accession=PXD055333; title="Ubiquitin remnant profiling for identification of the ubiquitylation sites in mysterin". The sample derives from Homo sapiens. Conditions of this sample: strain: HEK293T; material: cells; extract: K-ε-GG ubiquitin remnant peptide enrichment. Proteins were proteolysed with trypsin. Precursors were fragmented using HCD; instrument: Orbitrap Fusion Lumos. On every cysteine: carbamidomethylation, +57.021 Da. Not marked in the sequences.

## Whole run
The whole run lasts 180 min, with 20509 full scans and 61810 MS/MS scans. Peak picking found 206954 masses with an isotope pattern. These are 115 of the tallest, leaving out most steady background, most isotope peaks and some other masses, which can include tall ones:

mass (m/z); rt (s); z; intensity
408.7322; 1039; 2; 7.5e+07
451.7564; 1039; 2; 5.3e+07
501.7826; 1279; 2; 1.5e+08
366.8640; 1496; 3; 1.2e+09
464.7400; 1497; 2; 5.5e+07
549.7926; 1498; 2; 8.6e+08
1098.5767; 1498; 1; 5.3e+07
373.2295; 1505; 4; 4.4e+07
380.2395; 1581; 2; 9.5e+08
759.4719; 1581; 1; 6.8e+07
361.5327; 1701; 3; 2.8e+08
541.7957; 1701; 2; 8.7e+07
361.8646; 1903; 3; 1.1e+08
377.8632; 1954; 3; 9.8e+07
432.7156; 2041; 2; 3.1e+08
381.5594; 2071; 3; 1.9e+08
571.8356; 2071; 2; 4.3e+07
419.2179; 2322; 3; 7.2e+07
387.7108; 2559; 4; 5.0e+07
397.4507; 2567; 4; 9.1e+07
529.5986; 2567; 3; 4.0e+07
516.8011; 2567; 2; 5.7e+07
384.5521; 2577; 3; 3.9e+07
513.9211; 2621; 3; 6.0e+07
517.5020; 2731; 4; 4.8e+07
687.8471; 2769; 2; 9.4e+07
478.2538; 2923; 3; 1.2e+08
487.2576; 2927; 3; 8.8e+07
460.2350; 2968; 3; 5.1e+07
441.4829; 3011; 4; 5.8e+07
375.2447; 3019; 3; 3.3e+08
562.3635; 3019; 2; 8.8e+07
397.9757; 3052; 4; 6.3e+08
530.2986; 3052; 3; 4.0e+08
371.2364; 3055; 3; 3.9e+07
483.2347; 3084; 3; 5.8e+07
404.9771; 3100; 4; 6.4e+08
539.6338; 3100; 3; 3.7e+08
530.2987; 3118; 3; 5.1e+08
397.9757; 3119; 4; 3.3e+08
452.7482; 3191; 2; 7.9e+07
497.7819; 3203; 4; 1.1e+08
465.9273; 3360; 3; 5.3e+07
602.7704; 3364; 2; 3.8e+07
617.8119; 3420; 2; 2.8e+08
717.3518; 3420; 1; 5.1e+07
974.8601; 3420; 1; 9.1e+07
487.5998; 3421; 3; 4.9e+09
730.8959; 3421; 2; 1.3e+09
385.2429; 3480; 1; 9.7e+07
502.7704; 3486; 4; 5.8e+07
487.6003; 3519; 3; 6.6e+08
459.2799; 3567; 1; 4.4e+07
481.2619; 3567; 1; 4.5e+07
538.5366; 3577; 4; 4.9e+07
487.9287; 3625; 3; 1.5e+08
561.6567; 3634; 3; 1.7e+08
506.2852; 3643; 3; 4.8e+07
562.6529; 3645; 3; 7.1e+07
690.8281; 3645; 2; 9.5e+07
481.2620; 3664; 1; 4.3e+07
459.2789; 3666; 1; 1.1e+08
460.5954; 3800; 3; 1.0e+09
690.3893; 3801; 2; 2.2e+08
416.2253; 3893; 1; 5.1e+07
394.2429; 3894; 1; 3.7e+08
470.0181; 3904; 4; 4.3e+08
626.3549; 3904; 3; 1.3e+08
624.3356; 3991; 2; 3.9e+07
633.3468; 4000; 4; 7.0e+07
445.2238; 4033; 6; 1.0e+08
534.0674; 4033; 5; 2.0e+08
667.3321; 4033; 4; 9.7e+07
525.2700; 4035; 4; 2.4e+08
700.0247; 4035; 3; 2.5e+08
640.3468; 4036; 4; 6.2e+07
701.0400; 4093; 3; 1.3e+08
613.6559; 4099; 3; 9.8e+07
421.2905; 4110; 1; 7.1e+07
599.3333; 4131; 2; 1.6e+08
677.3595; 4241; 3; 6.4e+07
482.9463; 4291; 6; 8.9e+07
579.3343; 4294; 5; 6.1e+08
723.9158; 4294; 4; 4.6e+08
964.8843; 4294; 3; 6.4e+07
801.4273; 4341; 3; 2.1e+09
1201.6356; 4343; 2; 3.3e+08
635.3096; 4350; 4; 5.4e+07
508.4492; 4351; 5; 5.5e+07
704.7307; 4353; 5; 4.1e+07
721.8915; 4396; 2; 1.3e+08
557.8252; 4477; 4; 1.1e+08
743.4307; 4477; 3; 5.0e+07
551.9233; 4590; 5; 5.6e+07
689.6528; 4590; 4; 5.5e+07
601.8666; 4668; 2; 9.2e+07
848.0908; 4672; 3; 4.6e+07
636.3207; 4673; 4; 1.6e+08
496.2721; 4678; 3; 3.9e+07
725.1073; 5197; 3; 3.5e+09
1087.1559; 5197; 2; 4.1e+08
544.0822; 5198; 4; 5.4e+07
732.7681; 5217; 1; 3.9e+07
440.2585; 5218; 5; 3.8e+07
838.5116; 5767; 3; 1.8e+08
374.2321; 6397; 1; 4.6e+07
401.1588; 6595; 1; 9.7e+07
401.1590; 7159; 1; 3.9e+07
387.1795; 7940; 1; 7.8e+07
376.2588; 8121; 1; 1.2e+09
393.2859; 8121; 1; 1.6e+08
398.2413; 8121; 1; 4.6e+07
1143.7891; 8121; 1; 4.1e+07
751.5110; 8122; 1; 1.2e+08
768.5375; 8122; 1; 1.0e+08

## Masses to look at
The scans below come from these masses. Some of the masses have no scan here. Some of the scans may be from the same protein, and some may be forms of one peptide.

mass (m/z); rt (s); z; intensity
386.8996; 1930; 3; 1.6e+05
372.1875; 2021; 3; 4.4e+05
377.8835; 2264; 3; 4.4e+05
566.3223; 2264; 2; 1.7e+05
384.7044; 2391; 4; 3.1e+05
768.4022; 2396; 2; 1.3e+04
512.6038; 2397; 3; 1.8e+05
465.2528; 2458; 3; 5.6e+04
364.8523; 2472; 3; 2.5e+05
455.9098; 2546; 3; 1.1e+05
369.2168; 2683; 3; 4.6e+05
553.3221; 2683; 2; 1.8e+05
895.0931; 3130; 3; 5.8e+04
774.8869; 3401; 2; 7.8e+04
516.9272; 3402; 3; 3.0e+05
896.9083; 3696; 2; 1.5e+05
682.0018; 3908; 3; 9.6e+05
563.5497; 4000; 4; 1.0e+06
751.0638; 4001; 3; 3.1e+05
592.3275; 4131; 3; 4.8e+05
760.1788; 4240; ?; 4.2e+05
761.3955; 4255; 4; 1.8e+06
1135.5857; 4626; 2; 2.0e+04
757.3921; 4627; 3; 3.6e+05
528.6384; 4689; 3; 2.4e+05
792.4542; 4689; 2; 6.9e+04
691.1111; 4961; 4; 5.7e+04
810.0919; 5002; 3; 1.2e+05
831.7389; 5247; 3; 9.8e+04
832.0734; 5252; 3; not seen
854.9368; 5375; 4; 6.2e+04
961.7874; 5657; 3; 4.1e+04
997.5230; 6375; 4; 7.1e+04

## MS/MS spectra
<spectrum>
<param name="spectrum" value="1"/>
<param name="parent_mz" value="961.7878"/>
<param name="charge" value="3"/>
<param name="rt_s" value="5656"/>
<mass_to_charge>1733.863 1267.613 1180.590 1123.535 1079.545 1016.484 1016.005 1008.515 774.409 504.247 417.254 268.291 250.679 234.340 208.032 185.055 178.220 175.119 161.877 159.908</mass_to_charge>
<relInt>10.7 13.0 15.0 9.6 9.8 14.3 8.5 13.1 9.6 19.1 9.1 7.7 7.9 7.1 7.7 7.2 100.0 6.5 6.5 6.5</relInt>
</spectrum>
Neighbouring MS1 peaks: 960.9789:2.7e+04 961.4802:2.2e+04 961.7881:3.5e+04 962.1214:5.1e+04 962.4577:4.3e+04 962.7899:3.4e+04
Ion assignments: 175.119: y1 +R, 417.254: y2 +K(+114.04), 774.409: y5 +EID, 1008.515: y7 +SF, 1079.545: y8 +A, 1180.590: y9 +T, 1016.005: y16++, 1267.613: y21++, 504.247: int PGSYV
Peptide: DAYPGSYVPTVFENYTASFEIDK(+114.04)R (90%)

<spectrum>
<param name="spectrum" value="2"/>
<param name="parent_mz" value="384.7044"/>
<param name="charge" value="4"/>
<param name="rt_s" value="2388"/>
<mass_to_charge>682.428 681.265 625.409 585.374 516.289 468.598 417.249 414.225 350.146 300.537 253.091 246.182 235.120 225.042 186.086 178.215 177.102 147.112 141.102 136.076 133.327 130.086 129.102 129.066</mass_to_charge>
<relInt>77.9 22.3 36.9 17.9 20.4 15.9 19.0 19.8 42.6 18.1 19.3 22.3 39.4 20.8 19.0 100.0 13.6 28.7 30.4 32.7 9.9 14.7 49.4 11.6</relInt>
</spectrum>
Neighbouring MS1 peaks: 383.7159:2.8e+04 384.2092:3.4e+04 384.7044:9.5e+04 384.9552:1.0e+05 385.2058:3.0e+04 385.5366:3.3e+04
Ion assignments: 147.112: y1 +K, 246.182: y2 +V, 585.374: y4 +PK(+114.04), 682.428: y5 +P, 516.289: y8++ +PHD, 130.086: y1-NH3, 129.102: a2, 350.146: int PHD, 136.076: Imm-Y
Peptide: VGQGYPHDPPK(+114.04)VK (90%)

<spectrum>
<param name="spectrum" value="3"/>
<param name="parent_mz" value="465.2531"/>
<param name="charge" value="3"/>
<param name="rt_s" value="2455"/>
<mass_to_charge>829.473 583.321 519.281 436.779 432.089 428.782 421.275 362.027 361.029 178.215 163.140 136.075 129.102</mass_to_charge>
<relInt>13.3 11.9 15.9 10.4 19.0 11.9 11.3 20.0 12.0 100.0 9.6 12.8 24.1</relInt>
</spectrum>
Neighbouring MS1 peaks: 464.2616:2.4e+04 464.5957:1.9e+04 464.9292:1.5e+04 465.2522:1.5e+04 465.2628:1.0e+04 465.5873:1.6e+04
Ion assignments: 829.473: y6, 519.281: y8++ +HA, 583.321: y10++ +GA, 129.102: y1-H2O
Peptide: LDGAHAPELTK(+114.04)K (85%)

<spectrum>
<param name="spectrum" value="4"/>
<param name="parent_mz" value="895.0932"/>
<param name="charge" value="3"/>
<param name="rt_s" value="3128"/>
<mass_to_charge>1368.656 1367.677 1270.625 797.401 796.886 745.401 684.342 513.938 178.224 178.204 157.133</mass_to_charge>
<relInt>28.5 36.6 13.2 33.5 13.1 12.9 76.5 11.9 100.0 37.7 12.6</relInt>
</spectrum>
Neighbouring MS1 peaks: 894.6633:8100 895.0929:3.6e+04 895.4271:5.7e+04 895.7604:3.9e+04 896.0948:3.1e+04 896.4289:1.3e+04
Ion assignments: 745.401: y6, 1270.625: y13, 1367.677: y14 +P, 684.342: y14++, 157.133: a2
Peptide: ALASGTEASSTDPGAPGGPGGAEGPMAK(+114.04)K (55%); ALASGTEASSTDPGAPGGPGGAEGPMAKK(+114.04) (5%)

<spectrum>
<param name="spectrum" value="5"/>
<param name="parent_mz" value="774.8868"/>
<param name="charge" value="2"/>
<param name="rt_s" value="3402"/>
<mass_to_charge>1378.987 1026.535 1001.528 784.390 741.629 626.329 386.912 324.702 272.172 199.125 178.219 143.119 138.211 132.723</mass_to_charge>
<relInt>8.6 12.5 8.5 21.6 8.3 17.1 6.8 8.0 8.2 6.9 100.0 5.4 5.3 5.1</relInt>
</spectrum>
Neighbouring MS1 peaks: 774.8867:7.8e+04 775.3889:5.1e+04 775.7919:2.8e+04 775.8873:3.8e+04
Ion assignments: 272.172: y2 +PR, 626.329: y5 +PQE, 784.390: y7 +GT, 1026.535: y8 +K(+114.04)
Peptide: MLFMK(+114.04)GTPQEPR (90%)

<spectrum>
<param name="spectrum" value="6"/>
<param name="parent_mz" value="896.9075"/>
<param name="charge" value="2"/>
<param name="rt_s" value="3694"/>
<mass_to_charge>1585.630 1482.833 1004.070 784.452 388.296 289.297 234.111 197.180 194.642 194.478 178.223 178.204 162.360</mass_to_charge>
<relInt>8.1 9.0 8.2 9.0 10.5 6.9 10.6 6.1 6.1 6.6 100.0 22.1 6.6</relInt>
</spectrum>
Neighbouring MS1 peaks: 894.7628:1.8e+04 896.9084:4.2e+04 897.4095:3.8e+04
Ion assignments: 234.111: y2 +NT, 784.452: b6
Peptide: DTK(+114.04)VLIEDTDDEANT (60%)

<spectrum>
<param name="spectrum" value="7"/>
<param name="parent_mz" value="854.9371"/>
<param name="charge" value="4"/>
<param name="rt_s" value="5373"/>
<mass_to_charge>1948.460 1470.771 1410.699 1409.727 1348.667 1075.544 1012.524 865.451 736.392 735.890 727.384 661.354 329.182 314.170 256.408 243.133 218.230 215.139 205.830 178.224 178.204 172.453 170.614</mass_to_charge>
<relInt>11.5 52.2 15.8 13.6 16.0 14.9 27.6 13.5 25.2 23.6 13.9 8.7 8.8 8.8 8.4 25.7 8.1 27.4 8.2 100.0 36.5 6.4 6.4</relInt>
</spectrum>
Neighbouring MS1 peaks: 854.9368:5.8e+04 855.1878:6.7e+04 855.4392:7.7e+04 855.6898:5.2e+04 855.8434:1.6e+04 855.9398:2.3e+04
Ion assignments: 865.451: y6, 1012.524: y7 +F, 1470.771: y11, 735.890: y11++, 1409.727: y23++, 243.133: b2 +LE, 314.170: b3 +A, 727.384: y11-NH3++, 215.139: a2, 736.392: y11++ isotope
Peptide: LEAEGVPEVSEKYEISSVPTFLFFK(+114.04)NSQK (60%)

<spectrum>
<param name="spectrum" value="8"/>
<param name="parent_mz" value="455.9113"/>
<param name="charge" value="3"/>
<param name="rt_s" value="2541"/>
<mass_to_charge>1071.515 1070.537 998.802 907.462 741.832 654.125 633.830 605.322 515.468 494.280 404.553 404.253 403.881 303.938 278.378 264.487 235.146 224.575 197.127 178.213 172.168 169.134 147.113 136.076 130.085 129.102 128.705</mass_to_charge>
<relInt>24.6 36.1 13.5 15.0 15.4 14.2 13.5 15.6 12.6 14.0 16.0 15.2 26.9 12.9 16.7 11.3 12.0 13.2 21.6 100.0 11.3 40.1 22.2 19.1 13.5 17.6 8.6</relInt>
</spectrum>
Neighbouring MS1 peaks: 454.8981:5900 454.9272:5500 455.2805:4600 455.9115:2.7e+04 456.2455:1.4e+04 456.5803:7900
Ion assignments: 147.113: y1 +K, 404.253: y4 +TGV, 907.462: y7 +CTK(+114.04), 1070.537: y8 +Y, 633.830: y10++ +PV, 197.127: b2 +VP, 129.102: y1-H2O, 130.085: y1-NH3, 169.134: a2, 136.076: Imm-Y
Peptide: VPVYCTK(+114.04)TGVK (99%)

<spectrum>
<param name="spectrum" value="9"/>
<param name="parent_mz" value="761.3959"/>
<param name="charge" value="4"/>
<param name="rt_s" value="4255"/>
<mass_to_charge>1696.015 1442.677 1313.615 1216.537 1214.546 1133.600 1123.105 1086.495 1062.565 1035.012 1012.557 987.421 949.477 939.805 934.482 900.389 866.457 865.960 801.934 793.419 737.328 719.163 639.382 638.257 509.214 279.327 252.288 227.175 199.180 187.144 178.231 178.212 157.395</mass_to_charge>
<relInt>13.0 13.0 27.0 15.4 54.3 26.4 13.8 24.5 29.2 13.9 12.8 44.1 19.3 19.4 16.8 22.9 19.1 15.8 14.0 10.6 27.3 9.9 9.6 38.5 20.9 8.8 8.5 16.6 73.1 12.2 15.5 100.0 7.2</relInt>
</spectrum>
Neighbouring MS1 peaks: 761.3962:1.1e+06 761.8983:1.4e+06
Ion assignments: 509.214: y4, 638.257: y5 +E, 737.328: y6 +V, 900.389: y7 +Y, 987.421: y8 +S, 1086.495: y9 +V, 1214.546: y11 +GA, 1313.615: y12 +V, 934.482: y16++, 227.175: b2 +LI, 199.180: a2
Peptide: LIPVTHEQGTVLAK(+114.04)QVGAVSYVECSSR (90%)

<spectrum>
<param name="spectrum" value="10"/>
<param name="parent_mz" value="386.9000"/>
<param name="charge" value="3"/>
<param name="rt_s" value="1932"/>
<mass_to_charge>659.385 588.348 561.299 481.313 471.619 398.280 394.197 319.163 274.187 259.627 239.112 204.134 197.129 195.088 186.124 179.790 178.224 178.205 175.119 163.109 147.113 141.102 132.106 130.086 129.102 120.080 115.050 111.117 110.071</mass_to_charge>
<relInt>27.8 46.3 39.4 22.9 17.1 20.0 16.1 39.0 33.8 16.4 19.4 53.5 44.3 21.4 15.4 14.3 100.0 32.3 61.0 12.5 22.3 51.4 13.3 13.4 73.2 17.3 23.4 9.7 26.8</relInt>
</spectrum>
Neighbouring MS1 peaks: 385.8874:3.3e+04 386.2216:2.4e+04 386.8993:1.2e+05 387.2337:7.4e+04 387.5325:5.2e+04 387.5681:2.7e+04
Ion assignments: 147.113: y1 +K, 204.134: y2 +G, 319.163: y3 +D, 561.299: y4 +K(+114.04), 186.124: b2 +KG, 398.280: b4 +VI, 129.102: y1-H2O, 130.086: y1-NH3, 481.313: b5-H2O
Peptide: KGVITVK(+114.04)DGK (99%)

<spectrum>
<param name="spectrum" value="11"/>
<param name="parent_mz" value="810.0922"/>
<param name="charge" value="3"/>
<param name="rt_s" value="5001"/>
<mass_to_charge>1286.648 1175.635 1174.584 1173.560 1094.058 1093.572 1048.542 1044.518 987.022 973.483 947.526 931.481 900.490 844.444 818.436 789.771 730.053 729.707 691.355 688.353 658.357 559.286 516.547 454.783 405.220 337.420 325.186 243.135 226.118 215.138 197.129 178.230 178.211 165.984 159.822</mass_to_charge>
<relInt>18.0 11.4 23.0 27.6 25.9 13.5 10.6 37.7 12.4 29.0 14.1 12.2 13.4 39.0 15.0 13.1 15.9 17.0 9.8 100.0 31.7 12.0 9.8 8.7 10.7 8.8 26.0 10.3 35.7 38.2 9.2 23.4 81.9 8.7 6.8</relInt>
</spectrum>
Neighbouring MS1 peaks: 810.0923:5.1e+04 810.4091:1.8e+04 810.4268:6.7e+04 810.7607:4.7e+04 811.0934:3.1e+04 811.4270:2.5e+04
Ion assignments: 688.353: y6, 844.444: y8 +GV, 973.483: y9 +E, 1044.518: y10 +A, 1173.560: y11 +E, 1286.648: y12 +L, 931.481: y16++, 1093.572: y19++ +PQV, 243.135: b2 +EL, 900.490: b8, 215.138: a2, 197.129: int VP, 226.118: int PQ, 325.186: int PQV, 559.286: int PQVSF, 658.357: int PQVSFV
Peptide: ELPQVSFVK(+114.04)LEAEGVPEVSEK (90%)

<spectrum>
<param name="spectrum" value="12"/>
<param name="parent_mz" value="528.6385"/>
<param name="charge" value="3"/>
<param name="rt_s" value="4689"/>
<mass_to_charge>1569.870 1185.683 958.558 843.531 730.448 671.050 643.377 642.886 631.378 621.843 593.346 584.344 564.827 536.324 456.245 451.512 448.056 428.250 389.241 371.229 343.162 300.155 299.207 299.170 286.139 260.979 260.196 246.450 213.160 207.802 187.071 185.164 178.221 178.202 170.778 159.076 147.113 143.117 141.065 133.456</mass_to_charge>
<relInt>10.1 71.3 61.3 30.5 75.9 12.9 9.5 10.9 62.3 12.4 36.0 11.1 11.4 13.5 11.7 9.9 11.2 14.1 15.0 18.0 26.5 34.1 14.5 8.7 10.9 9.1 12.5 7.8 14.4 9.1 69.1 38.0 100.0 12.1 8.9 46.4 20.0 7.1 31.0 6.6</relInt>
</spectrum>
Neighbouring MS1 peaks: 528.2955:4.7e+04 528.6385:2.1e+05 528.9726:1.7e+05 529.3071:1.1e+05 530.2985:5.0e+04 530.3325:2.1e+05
Ion assignments: 147.113: y1 +K, 260.196: y2 +L, 389.241: y3 +E, 631.378: y4 +K(+114.04), 730.448: y5 +V, 843.531: y6 +I, 958.558: y7 +D, 536.324: y8++ +L, 1185.683: y10 +GG, 593.346: y10++, 642.886: y11++ +V, 187.071: b2 +GE, 300.155: b3 +L, 456.245: b5 +VG, 371.229: y3-H2O, 584.344: y10-H2O++, 159.076: a2, 428.250: a5, 185.164: int LV-CO, 213.160: int LV, 286.139: int GLD, 343.162: int GGLD
Peptide: GELVGGLDIVK(+114.04)ELK (99%)

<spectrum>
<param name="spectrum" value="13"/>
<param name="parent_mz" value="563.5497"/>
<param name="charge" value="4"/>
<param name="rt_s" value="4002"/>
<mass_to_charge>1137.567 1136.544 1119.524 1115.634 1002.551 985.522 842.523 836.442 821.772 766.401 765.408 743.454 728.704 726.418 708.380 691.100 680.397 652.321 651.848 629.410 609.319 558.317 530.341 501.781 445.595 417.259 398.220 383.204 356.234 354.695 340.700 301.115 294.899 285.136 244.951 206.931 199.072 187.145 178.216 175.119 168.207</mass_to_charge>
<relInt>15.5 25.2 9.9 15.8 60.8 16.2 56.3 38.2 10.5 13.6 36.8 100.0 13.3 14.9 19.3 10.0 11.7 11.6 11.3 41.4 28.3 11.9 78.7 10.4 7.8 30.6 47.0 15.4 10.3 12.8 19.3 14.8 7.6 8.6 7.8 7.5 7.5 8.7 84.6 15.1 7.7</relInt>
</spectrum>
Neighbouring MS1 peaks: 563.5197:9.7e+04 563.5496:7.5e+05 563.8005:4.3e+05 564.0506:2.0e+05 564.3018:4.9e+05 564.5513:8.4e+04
Ion assignments: 175.119: y1 +R, 417.259: y2 +K(+114.04), 530.341: y3 +L, 629.410: y4 +V, 743.454: y5 +N, 842.523: y6 +V, 1002.551: y7 +C, 501.781: y7++, 1115.634: y8 +I, 558.317: y8++, 398.220: b3 +IFH, 609.319: b5 +PN, 708.380: b6 +V, 354.695: b6++, 765.408: b7 +G, 383.204: b7++, 836.442: b8 +A, 1136.544: b11 +NGE, 726.418: y5-NH3, 985.522: y7-NH3, 1119.524: b11-NH3, 285.136: int FH, 301.115: int NGE
Peptide: IFHPNVGANGEICVNVLK(+114.04)R (99%)

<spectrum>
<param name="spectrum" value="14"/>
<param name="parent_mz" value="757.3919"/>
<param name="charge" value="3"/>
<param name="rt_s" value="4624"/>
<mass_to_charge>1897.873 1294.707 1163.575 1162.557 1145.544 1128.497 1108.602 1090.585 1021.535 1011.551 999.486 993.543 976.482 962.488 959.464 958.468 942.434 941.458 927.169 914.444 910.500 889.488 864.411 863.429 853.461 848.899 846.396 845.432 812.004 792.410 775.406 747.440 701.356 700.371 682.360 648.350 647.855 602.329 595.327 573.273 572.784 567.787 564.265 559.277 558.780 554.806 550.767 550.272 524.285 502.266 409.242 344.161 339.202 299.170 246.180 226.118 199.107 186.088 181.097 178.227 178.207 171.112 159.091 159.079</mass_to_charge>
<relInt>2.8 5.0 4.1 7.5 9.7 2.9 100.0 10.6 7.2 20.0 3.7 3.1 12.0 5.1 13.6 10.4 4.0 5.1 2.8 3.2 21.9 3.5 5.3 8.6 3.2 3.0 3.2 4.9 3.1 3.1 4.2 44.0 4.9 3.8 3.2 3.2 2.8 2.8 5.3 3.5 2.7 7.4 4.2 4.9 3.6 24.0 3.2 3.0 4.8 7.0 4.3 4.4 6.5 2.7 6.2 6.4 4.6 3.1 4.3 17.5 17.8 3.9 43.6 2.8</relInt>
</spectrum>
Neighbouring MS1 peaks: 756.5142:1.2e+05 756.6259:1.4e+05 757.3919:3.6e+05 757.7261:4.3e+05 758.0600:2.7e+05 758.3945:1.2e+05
Ion assignments: 246.180: y2 +VK, 409.242: y3 +Y, 747.440: y6 +PQL, 910.500: y7 +Y, 1011.551: y8 +T, 1108.602: y9 +P, 554.806: y9++, 647.855: y10++ +W, 186.088: b2 +QG, 299.170: b3 +L, 775.406: b6 +K(+114.04)AY, 976.482: b8 +SN, 1162.557: b9 +W, 993.543: y8-H2O, 1090.585: y9-H2O, 524.285: b4-NH3, 595.327: b5-NH3, 958.468: b8-H2O, 959.464: b8-NH3, 1145.544: b9-NH3, 572.784: b9-H2O++, 573.273: b9-NH3++, 171.112: int GL, 181.097: int PT-H2O, 199.107: int PT, 226.118: int PQ, 339.202: int PQL, 502.266: int YPQL, 159.091: Imm-W
Peptide: QGLK(+114.04)AYSNWPTYPQLYVK (99%)

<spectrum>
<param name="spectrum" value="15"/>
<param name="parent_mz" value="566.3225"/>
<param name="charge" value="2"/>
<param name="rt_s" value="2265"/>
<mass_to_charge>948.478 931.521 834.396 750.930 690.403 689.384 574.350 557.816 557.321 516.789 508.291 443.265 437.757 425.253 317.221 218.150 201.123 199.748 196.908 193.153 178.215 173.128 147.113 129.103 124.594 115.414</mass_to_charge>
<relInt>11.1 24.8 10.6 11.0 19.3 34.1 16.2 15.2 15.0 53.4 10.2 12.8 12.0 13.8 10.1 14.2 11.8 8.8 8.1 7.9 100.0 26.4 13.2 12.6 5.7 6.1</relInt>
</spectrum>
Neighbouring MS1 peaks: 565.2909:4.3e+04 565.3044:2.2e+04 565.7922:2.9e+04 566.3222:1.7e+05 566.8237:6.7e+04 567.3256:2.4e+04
Ion assignments: 147.113: y1 +K, 218.150: y2 +A, 317.221: y3 +V, 574.350: y6 +GVT, 689.384: y7 +D, 931.521: y8 +K(+114.04), 516.789: y9++ +T, 201.123: b2 +VT, 443.265: b3 +K(+114.04), 129.103: y1-H2O, 425.253: b3-H2O, 173.128: a2, 557.321: parent-H2O++, 557.816: parent-NH3++
Peptide: VTK(+114.04)DGVTVAK (99%)

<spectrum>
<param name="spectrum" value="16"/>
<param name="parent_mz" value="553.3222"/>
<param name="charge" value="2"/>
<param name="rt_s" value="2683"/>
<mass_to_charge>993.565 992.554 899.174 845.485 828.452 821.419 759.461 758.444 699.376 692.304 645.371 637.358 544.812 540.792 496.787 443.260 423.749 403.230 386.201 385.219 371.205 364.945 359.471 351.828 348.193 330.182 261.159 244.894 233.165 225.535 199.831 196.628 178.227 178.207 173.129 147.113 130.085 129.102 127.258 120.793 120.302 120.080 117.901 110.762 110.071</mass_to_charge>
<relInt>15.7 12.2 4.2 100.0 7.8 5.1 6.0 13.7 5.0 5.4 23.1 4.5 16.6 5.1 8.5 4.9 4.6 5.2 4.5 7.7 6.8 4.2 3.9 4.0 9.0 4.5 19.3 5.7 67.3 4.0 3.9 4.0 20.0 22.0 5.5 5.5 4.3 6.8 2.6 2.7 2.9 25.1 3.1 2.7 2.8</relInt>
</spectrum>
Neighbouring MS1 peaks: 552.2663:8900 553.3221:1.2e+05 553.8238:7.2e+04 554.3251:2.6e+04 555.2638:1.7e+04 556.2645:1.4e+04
Ion assignments: 147.113: y1 +K, 403.230: y3 +QQ, 645.371: y4 +K(+114.04), 758.444: y5 +L, 845.485: y6 +S, 992.554: y7 +F, 496.787: y7++, 261.159: b2 +LF, 348.193: b3 +S, 129.102: y1-H2O, 130.085: y1-NH3, 385.219: y3-H2O, 386.201: y3-NH3, 828.452: y6-NH3, 330.182: b3-H2O, 443.260: b4-H2O, 233.165: a2, 544.812: parent-NH3++, 371.205: int K(+114.04)Q, 120.080: Imm-F
Peptide: LFSLK(+114.04)QQK (99%)

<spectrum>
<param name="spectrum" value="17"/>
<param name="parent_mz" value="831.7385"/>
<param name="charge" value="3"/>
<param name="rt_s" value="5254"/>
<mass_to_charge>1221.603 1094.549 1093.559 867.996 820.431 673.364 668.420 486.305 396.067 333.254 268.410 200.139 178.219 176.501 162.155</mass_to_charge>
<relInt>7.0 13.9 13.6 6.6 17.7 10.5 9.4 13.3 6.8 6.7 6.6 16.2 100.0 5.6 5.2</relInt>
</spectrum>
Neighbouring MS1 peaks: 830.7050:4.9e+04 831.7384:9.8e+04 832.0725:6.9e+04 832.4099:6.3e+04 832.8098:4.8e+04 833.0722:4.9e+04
Ion assignments: 673.364: y5, 820.431: y6 +F, 1093.559: y8 +CL, 1221.603: y9 +Q, 200.139: a2
Peptide: NLTENK(+114.04)ESELQCLFQQIER (60%)

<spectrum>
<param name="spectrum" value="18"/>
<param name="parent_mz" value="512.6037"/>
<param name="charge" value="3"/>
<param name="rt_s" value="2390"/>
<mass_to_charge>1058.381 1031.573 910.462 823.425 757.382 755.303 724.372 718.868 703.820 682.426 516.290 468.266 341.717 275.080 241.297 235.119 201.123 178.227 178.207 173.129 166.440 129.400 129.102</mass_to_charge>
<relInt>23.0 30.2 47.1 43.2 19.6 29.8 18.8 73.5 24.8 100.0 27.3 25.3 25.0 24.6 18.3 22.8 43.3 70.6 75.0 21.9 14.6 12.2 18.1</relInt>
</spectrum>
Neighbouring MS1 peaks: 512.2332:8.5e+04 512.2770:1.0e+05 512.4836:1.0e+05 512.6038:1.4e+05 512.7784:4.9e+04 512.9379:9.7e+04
Ion assignments: 682.426: y5, 341.717: y5++, 1031.573: y8 +PHD, 516.290: y8++, 718.868: y12++, 129.102: a2
Peptide: VGQGYPHDPPK(+114.04)VK (85%)

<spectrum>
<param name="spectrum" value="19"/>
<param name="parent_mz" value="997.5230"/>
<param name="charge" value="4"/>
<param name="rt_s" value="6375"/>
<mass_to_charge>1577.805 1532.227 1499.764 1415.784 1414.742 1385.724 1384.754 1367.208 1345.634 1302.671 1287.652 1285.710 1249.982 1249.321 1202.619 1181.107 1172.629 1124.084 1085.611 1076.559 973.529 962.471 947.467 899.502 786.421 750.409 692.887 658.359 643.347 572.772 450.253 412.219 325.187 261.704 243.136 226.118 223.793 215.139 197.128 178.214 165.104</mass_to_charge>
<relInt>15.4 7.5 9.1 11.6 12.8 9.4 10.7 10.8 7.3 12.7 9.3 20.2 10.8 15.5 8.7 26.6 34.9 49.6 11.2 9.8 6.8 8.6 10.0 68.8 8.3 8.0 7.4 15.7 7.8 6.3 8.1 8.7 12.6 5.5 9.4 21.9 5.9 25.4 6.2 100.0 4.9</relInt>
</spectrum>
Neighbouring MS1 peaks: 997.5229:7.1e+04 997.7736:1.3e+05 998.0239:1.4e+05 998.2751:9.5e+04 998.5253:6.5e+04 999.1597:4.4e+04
Ion assignments: 899.502: y7, 450.253: y7++, 1085.611: y9 +SV, 1172.629: y10 +S, 1285.710: y11 +I, 1414.742: y12 +E, 1577.805: y13 +Y, 1124.084: y19++, 243.136: b2 +EL, 1384.754: b11, 692.887: b11++, 215.139: a2, 197.128: int VP, 226.118: int PQ, 325.187: int PQV, 412.219: int PQVS, 658.359: int PQVSFV
Peptide: ELPQVSFVK(+114.04)LEAEGVPEVSEKYEISSVPTFLFFK (75%); ELPQVSFVKLEAEGVPEVSEK(+114.04)YEISSVPTFLFFK (10%)

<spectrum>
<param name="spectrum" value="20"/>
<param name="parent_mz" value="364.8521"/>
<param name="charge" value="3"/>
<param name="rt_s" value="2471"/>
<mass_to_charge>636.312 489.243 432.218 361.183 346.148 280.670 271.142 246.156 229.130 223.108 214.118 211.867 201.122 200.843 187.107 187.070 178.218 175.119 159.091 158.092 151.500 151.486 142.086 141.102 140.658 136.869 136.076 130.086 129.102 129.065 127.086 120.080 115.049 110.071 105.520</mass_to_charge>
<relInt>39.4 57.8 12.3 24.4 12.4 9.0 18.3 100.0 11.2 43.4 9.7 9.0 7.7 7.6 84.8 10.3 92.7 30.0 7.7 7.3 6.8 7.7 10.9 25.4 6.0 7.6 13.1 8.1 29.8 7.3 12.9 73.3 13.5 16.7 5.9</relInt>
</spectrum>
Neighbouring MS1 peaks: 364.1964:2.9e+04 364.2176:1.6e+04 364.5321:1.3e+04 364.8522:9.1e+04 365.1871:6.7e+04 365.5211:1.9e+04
Ion assignments: 175.119: y1 +R, 246.156: y2 +A, 361.183: y3 +D, 432.218: y4 +A, 489.243: y5 +G, 636.312: y6 +F, 158.092: y1-NH3, 229.130: y2-NH3, 187.107: a2, 129.065: int GA, 187.070: int AD, 120.080: Imm-F
Peptide: DVK(+114.04)FGADAR (95%)

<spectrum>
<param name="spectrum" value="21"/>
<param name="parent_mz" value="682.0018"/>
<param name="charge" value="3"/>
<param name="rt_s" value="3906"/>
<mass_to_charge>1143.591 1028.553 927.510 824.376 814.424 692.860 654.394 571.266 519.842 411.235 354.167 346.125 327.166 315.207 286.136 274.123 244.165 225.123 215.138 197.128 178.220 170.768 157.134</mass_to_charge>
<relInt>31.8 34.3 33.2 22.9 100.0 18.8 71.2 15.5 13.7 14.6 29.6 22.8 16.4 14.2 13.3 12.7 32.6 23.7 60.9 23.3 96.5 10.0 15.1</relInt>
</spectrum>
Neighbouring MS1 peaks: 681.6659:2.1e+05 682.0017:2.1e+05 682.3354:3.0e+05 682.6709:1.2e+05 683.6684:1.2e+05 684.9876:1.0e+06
Ion assignments: 244.165: y2 +PK, 315.207: y3 +A, 654.394: y5 +PK(+114.04), 814.424: y6 +C, 927.510: y7 +I, 1028.553: y8 +T, 1143.591: y9 +D, 225.123: b2-H2O, 354.167: b3-H2O, 215.138: a2, 274.123: int IC, 346.125: int SEE, 411.235: int PK(+114.04)A, 571.266: int CPK(+114.04)A
Peptide: ELEASEELDTICPK(+114.04)APK (90%)

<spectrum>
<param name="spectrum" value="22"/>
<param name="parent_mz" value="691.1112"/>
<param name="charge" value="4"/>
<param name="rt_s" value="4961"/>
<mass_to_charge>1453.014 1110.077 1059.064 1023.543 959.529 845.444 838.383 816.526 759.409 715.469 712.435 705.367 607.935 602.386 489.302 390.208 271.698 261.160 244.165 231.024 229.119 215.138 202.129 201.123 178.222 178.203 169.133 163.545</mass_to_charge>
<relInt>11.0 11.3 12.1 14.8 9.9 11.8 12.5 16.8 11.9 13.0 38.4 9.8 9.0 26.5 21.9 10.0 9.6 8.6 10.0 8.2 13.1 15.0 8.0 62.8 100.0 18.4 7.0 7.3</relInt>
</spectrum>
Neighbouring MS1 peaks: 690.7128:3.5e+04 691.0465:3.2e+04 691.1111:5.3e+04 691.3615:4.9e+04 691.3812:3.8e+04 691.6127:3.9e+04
Ion assignments: 489.302: y4, 602.386: y5 +I, 715.469: y6 +I, 816.526: y7 +T, 759.409: y13++, 1023.543: y17++, 1059.064: y18++ +A, 229.119: b2 +DL, 201.123: a2
Peptide: DLSDLTAQAK(+114.04)SRDEETATIITQLK (90%)

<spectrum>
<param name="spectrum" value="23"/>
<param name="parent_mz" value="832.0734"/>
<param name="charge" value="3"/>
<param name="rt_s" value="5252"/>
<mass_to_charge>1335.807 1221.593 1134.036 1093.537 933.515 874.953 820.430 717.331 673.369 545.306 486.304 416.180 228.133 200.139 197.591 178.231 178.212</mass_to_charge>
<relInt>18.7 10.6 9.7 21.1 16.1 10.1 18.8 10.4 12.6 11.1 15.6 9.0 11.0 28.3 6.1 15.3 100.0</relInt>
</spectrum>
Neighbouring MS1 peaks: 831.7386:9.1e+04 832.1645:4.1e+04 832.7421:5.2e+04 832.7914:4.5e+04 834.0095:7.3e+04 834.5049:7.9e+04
Ion assignments: 545.306: y4, 673.369: y5 +Q, 820.430: y6 +F, 933.515: y7 +L, 1093.537: y8 +C, 1221.593: y9 +Q, 228.133: b2 +NL, 200.139: a2
Peptide: NLTENK(+114.04)ESELQCLFQQIER via the M+1 peak (90%)

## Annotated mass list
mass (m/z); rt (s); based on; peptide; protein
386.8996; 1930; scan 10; KGVITVK(+114.04)DGK; HSPD1
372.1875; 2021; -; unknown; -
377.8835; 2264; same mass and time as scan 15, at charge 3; VTK(+114.04)DGVTVAK; HSPD1
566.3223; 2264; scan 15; VTK(+114.04)DGVTVAK; HSPD1
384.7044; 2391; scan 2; VGQGYPHDPPK(+114.04)VK; UBE2M
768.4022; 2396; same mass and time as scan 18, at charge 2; VGQGYPHDPPK(+114.04)VK; UBE2M
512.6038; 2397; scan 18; VGQGYPHDPPK(+114.04)VK; UBE2M
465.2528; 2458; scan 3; LDGAHAPELTK(+114.04)K; GLRX3
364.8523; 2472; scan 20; DVK(+114.04)FGADAR; HSPD1
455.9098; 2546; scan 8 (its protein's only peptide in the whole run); VPVYCTK(+114.04)TGVK; PGM3 (rests on one peptide)
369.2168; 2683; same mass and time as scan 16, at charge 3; LFSLK(+114.04)QQK; UBE2M
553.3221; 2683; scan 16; LFSLK(+114.04)QQK; UBE2M
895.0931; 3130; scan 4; ALASGTEASSTDPGAPGGPGGAEGPMAK(+114.04)K (uncertain); UBE2S, if the peptide is right
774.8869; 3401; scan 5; MLFMK(+114.04)GTPQEPR; GLRX3
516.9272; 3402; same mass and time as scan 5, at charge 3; MLFMK(+114.04)GTPQEPR; GLRX3
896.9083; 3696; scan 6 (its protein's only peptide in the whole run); DTK(+114.04)VLIEDTDDEANT (uncertain); XPR1, if the peptide is right (rests on one peptide)
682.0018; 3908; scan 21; ELEASEELDTICPK(+114.04)APK; GLRX3
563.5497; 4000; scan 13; IFHPNVGANGEICVNVLK(+114.04)R; UBE2S
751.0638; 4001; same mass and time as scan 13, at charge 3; IFHPNVGANGEICVNVLK(+114.04)R; UBE2S
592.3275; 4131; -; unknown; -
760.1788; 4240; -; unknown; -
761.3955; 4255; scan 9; LIPVTHEQGTVLAK(+114.04)QVGAVSYVECSSR; RND2
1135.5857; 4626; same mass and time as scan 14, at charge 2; QGLK(+114.04)AYSNWPTYPQLYVK; GLRX3
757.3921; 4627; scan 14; QGLK(+114.04)AYSNWPTYPQLYVK; GLRX3
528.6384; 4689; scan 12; GELVGGLDIVK(+114.04)ELK; GLRX3
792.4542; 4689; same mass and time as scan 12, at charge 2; GELVGGLDIVK(+114.04)ELK; GLRX3
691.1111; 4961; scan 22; DLSDLTAQAK(+114.04)SRDEETATIITQLK; CEP128
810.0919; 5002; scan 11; ELPQVSFVK(+114.04)LEAEGVPEVSEK; GLRX3
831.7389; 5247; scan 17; NLTENK(+114.04)ESELQCLFQQIER (uncertain); CEP128, if the peptide is right
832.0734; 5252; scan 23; NLTENK(+114.04)ESELQCLFQQIER via the M+1 peak; CEP128
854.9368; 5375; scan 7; LEAEGVPEVSEKYEISSVPTFLFFK(+114.04)NSQK (uncertain); GLRX3, if the peptide is right
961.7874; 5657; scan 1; DAYPGSYVPTVFENYTASFEIDK(+114.04)R; RND2
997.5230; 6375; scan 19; ELPQVSFVK(+114.04)LEAEGVPEVSEKYEISSVPTFLFFK (site uncertain); GLRX3

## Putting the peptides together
- Scans 1 and 9: 2 peptides of Rho-related GTP-binding protein RhoN (RND2, P52198). These scans cover residues 30-53 and 138-164 of its 227 residues.
- Scans 2, 16 and 18: 2 peptides of NEDD8-conjugating enzyme Ubc12 (UBE2M, P61081). These scans cover residues 4-11 and 82-94 of its 183 residues.
- Scans 3, 5, 11, 12, 14, 19 and 21: 7 peptides of Glutaredoxin-3 (GLRX3, O76003). These scans cover residues 59-92, 100-111, 147-158, 218-234 and 291-322 of its 335 residues. Scan 7 may belong here too.
- Scans 10, 15 and 20: 3 peptides of 60 kDa heat shock protein, mitochondrial (HSPD1, P10809). These scans cover residues 29-37, 73-82 and 196-205 of its 573 residues.
- Scans 22 and 23: 2 peptides of Centrosomal protein of 128 kDa (CEP128, Q6ZU80). These scans cover residues 664-687 and 904-922 of its 1094 residues. Scan 17 may belong here too.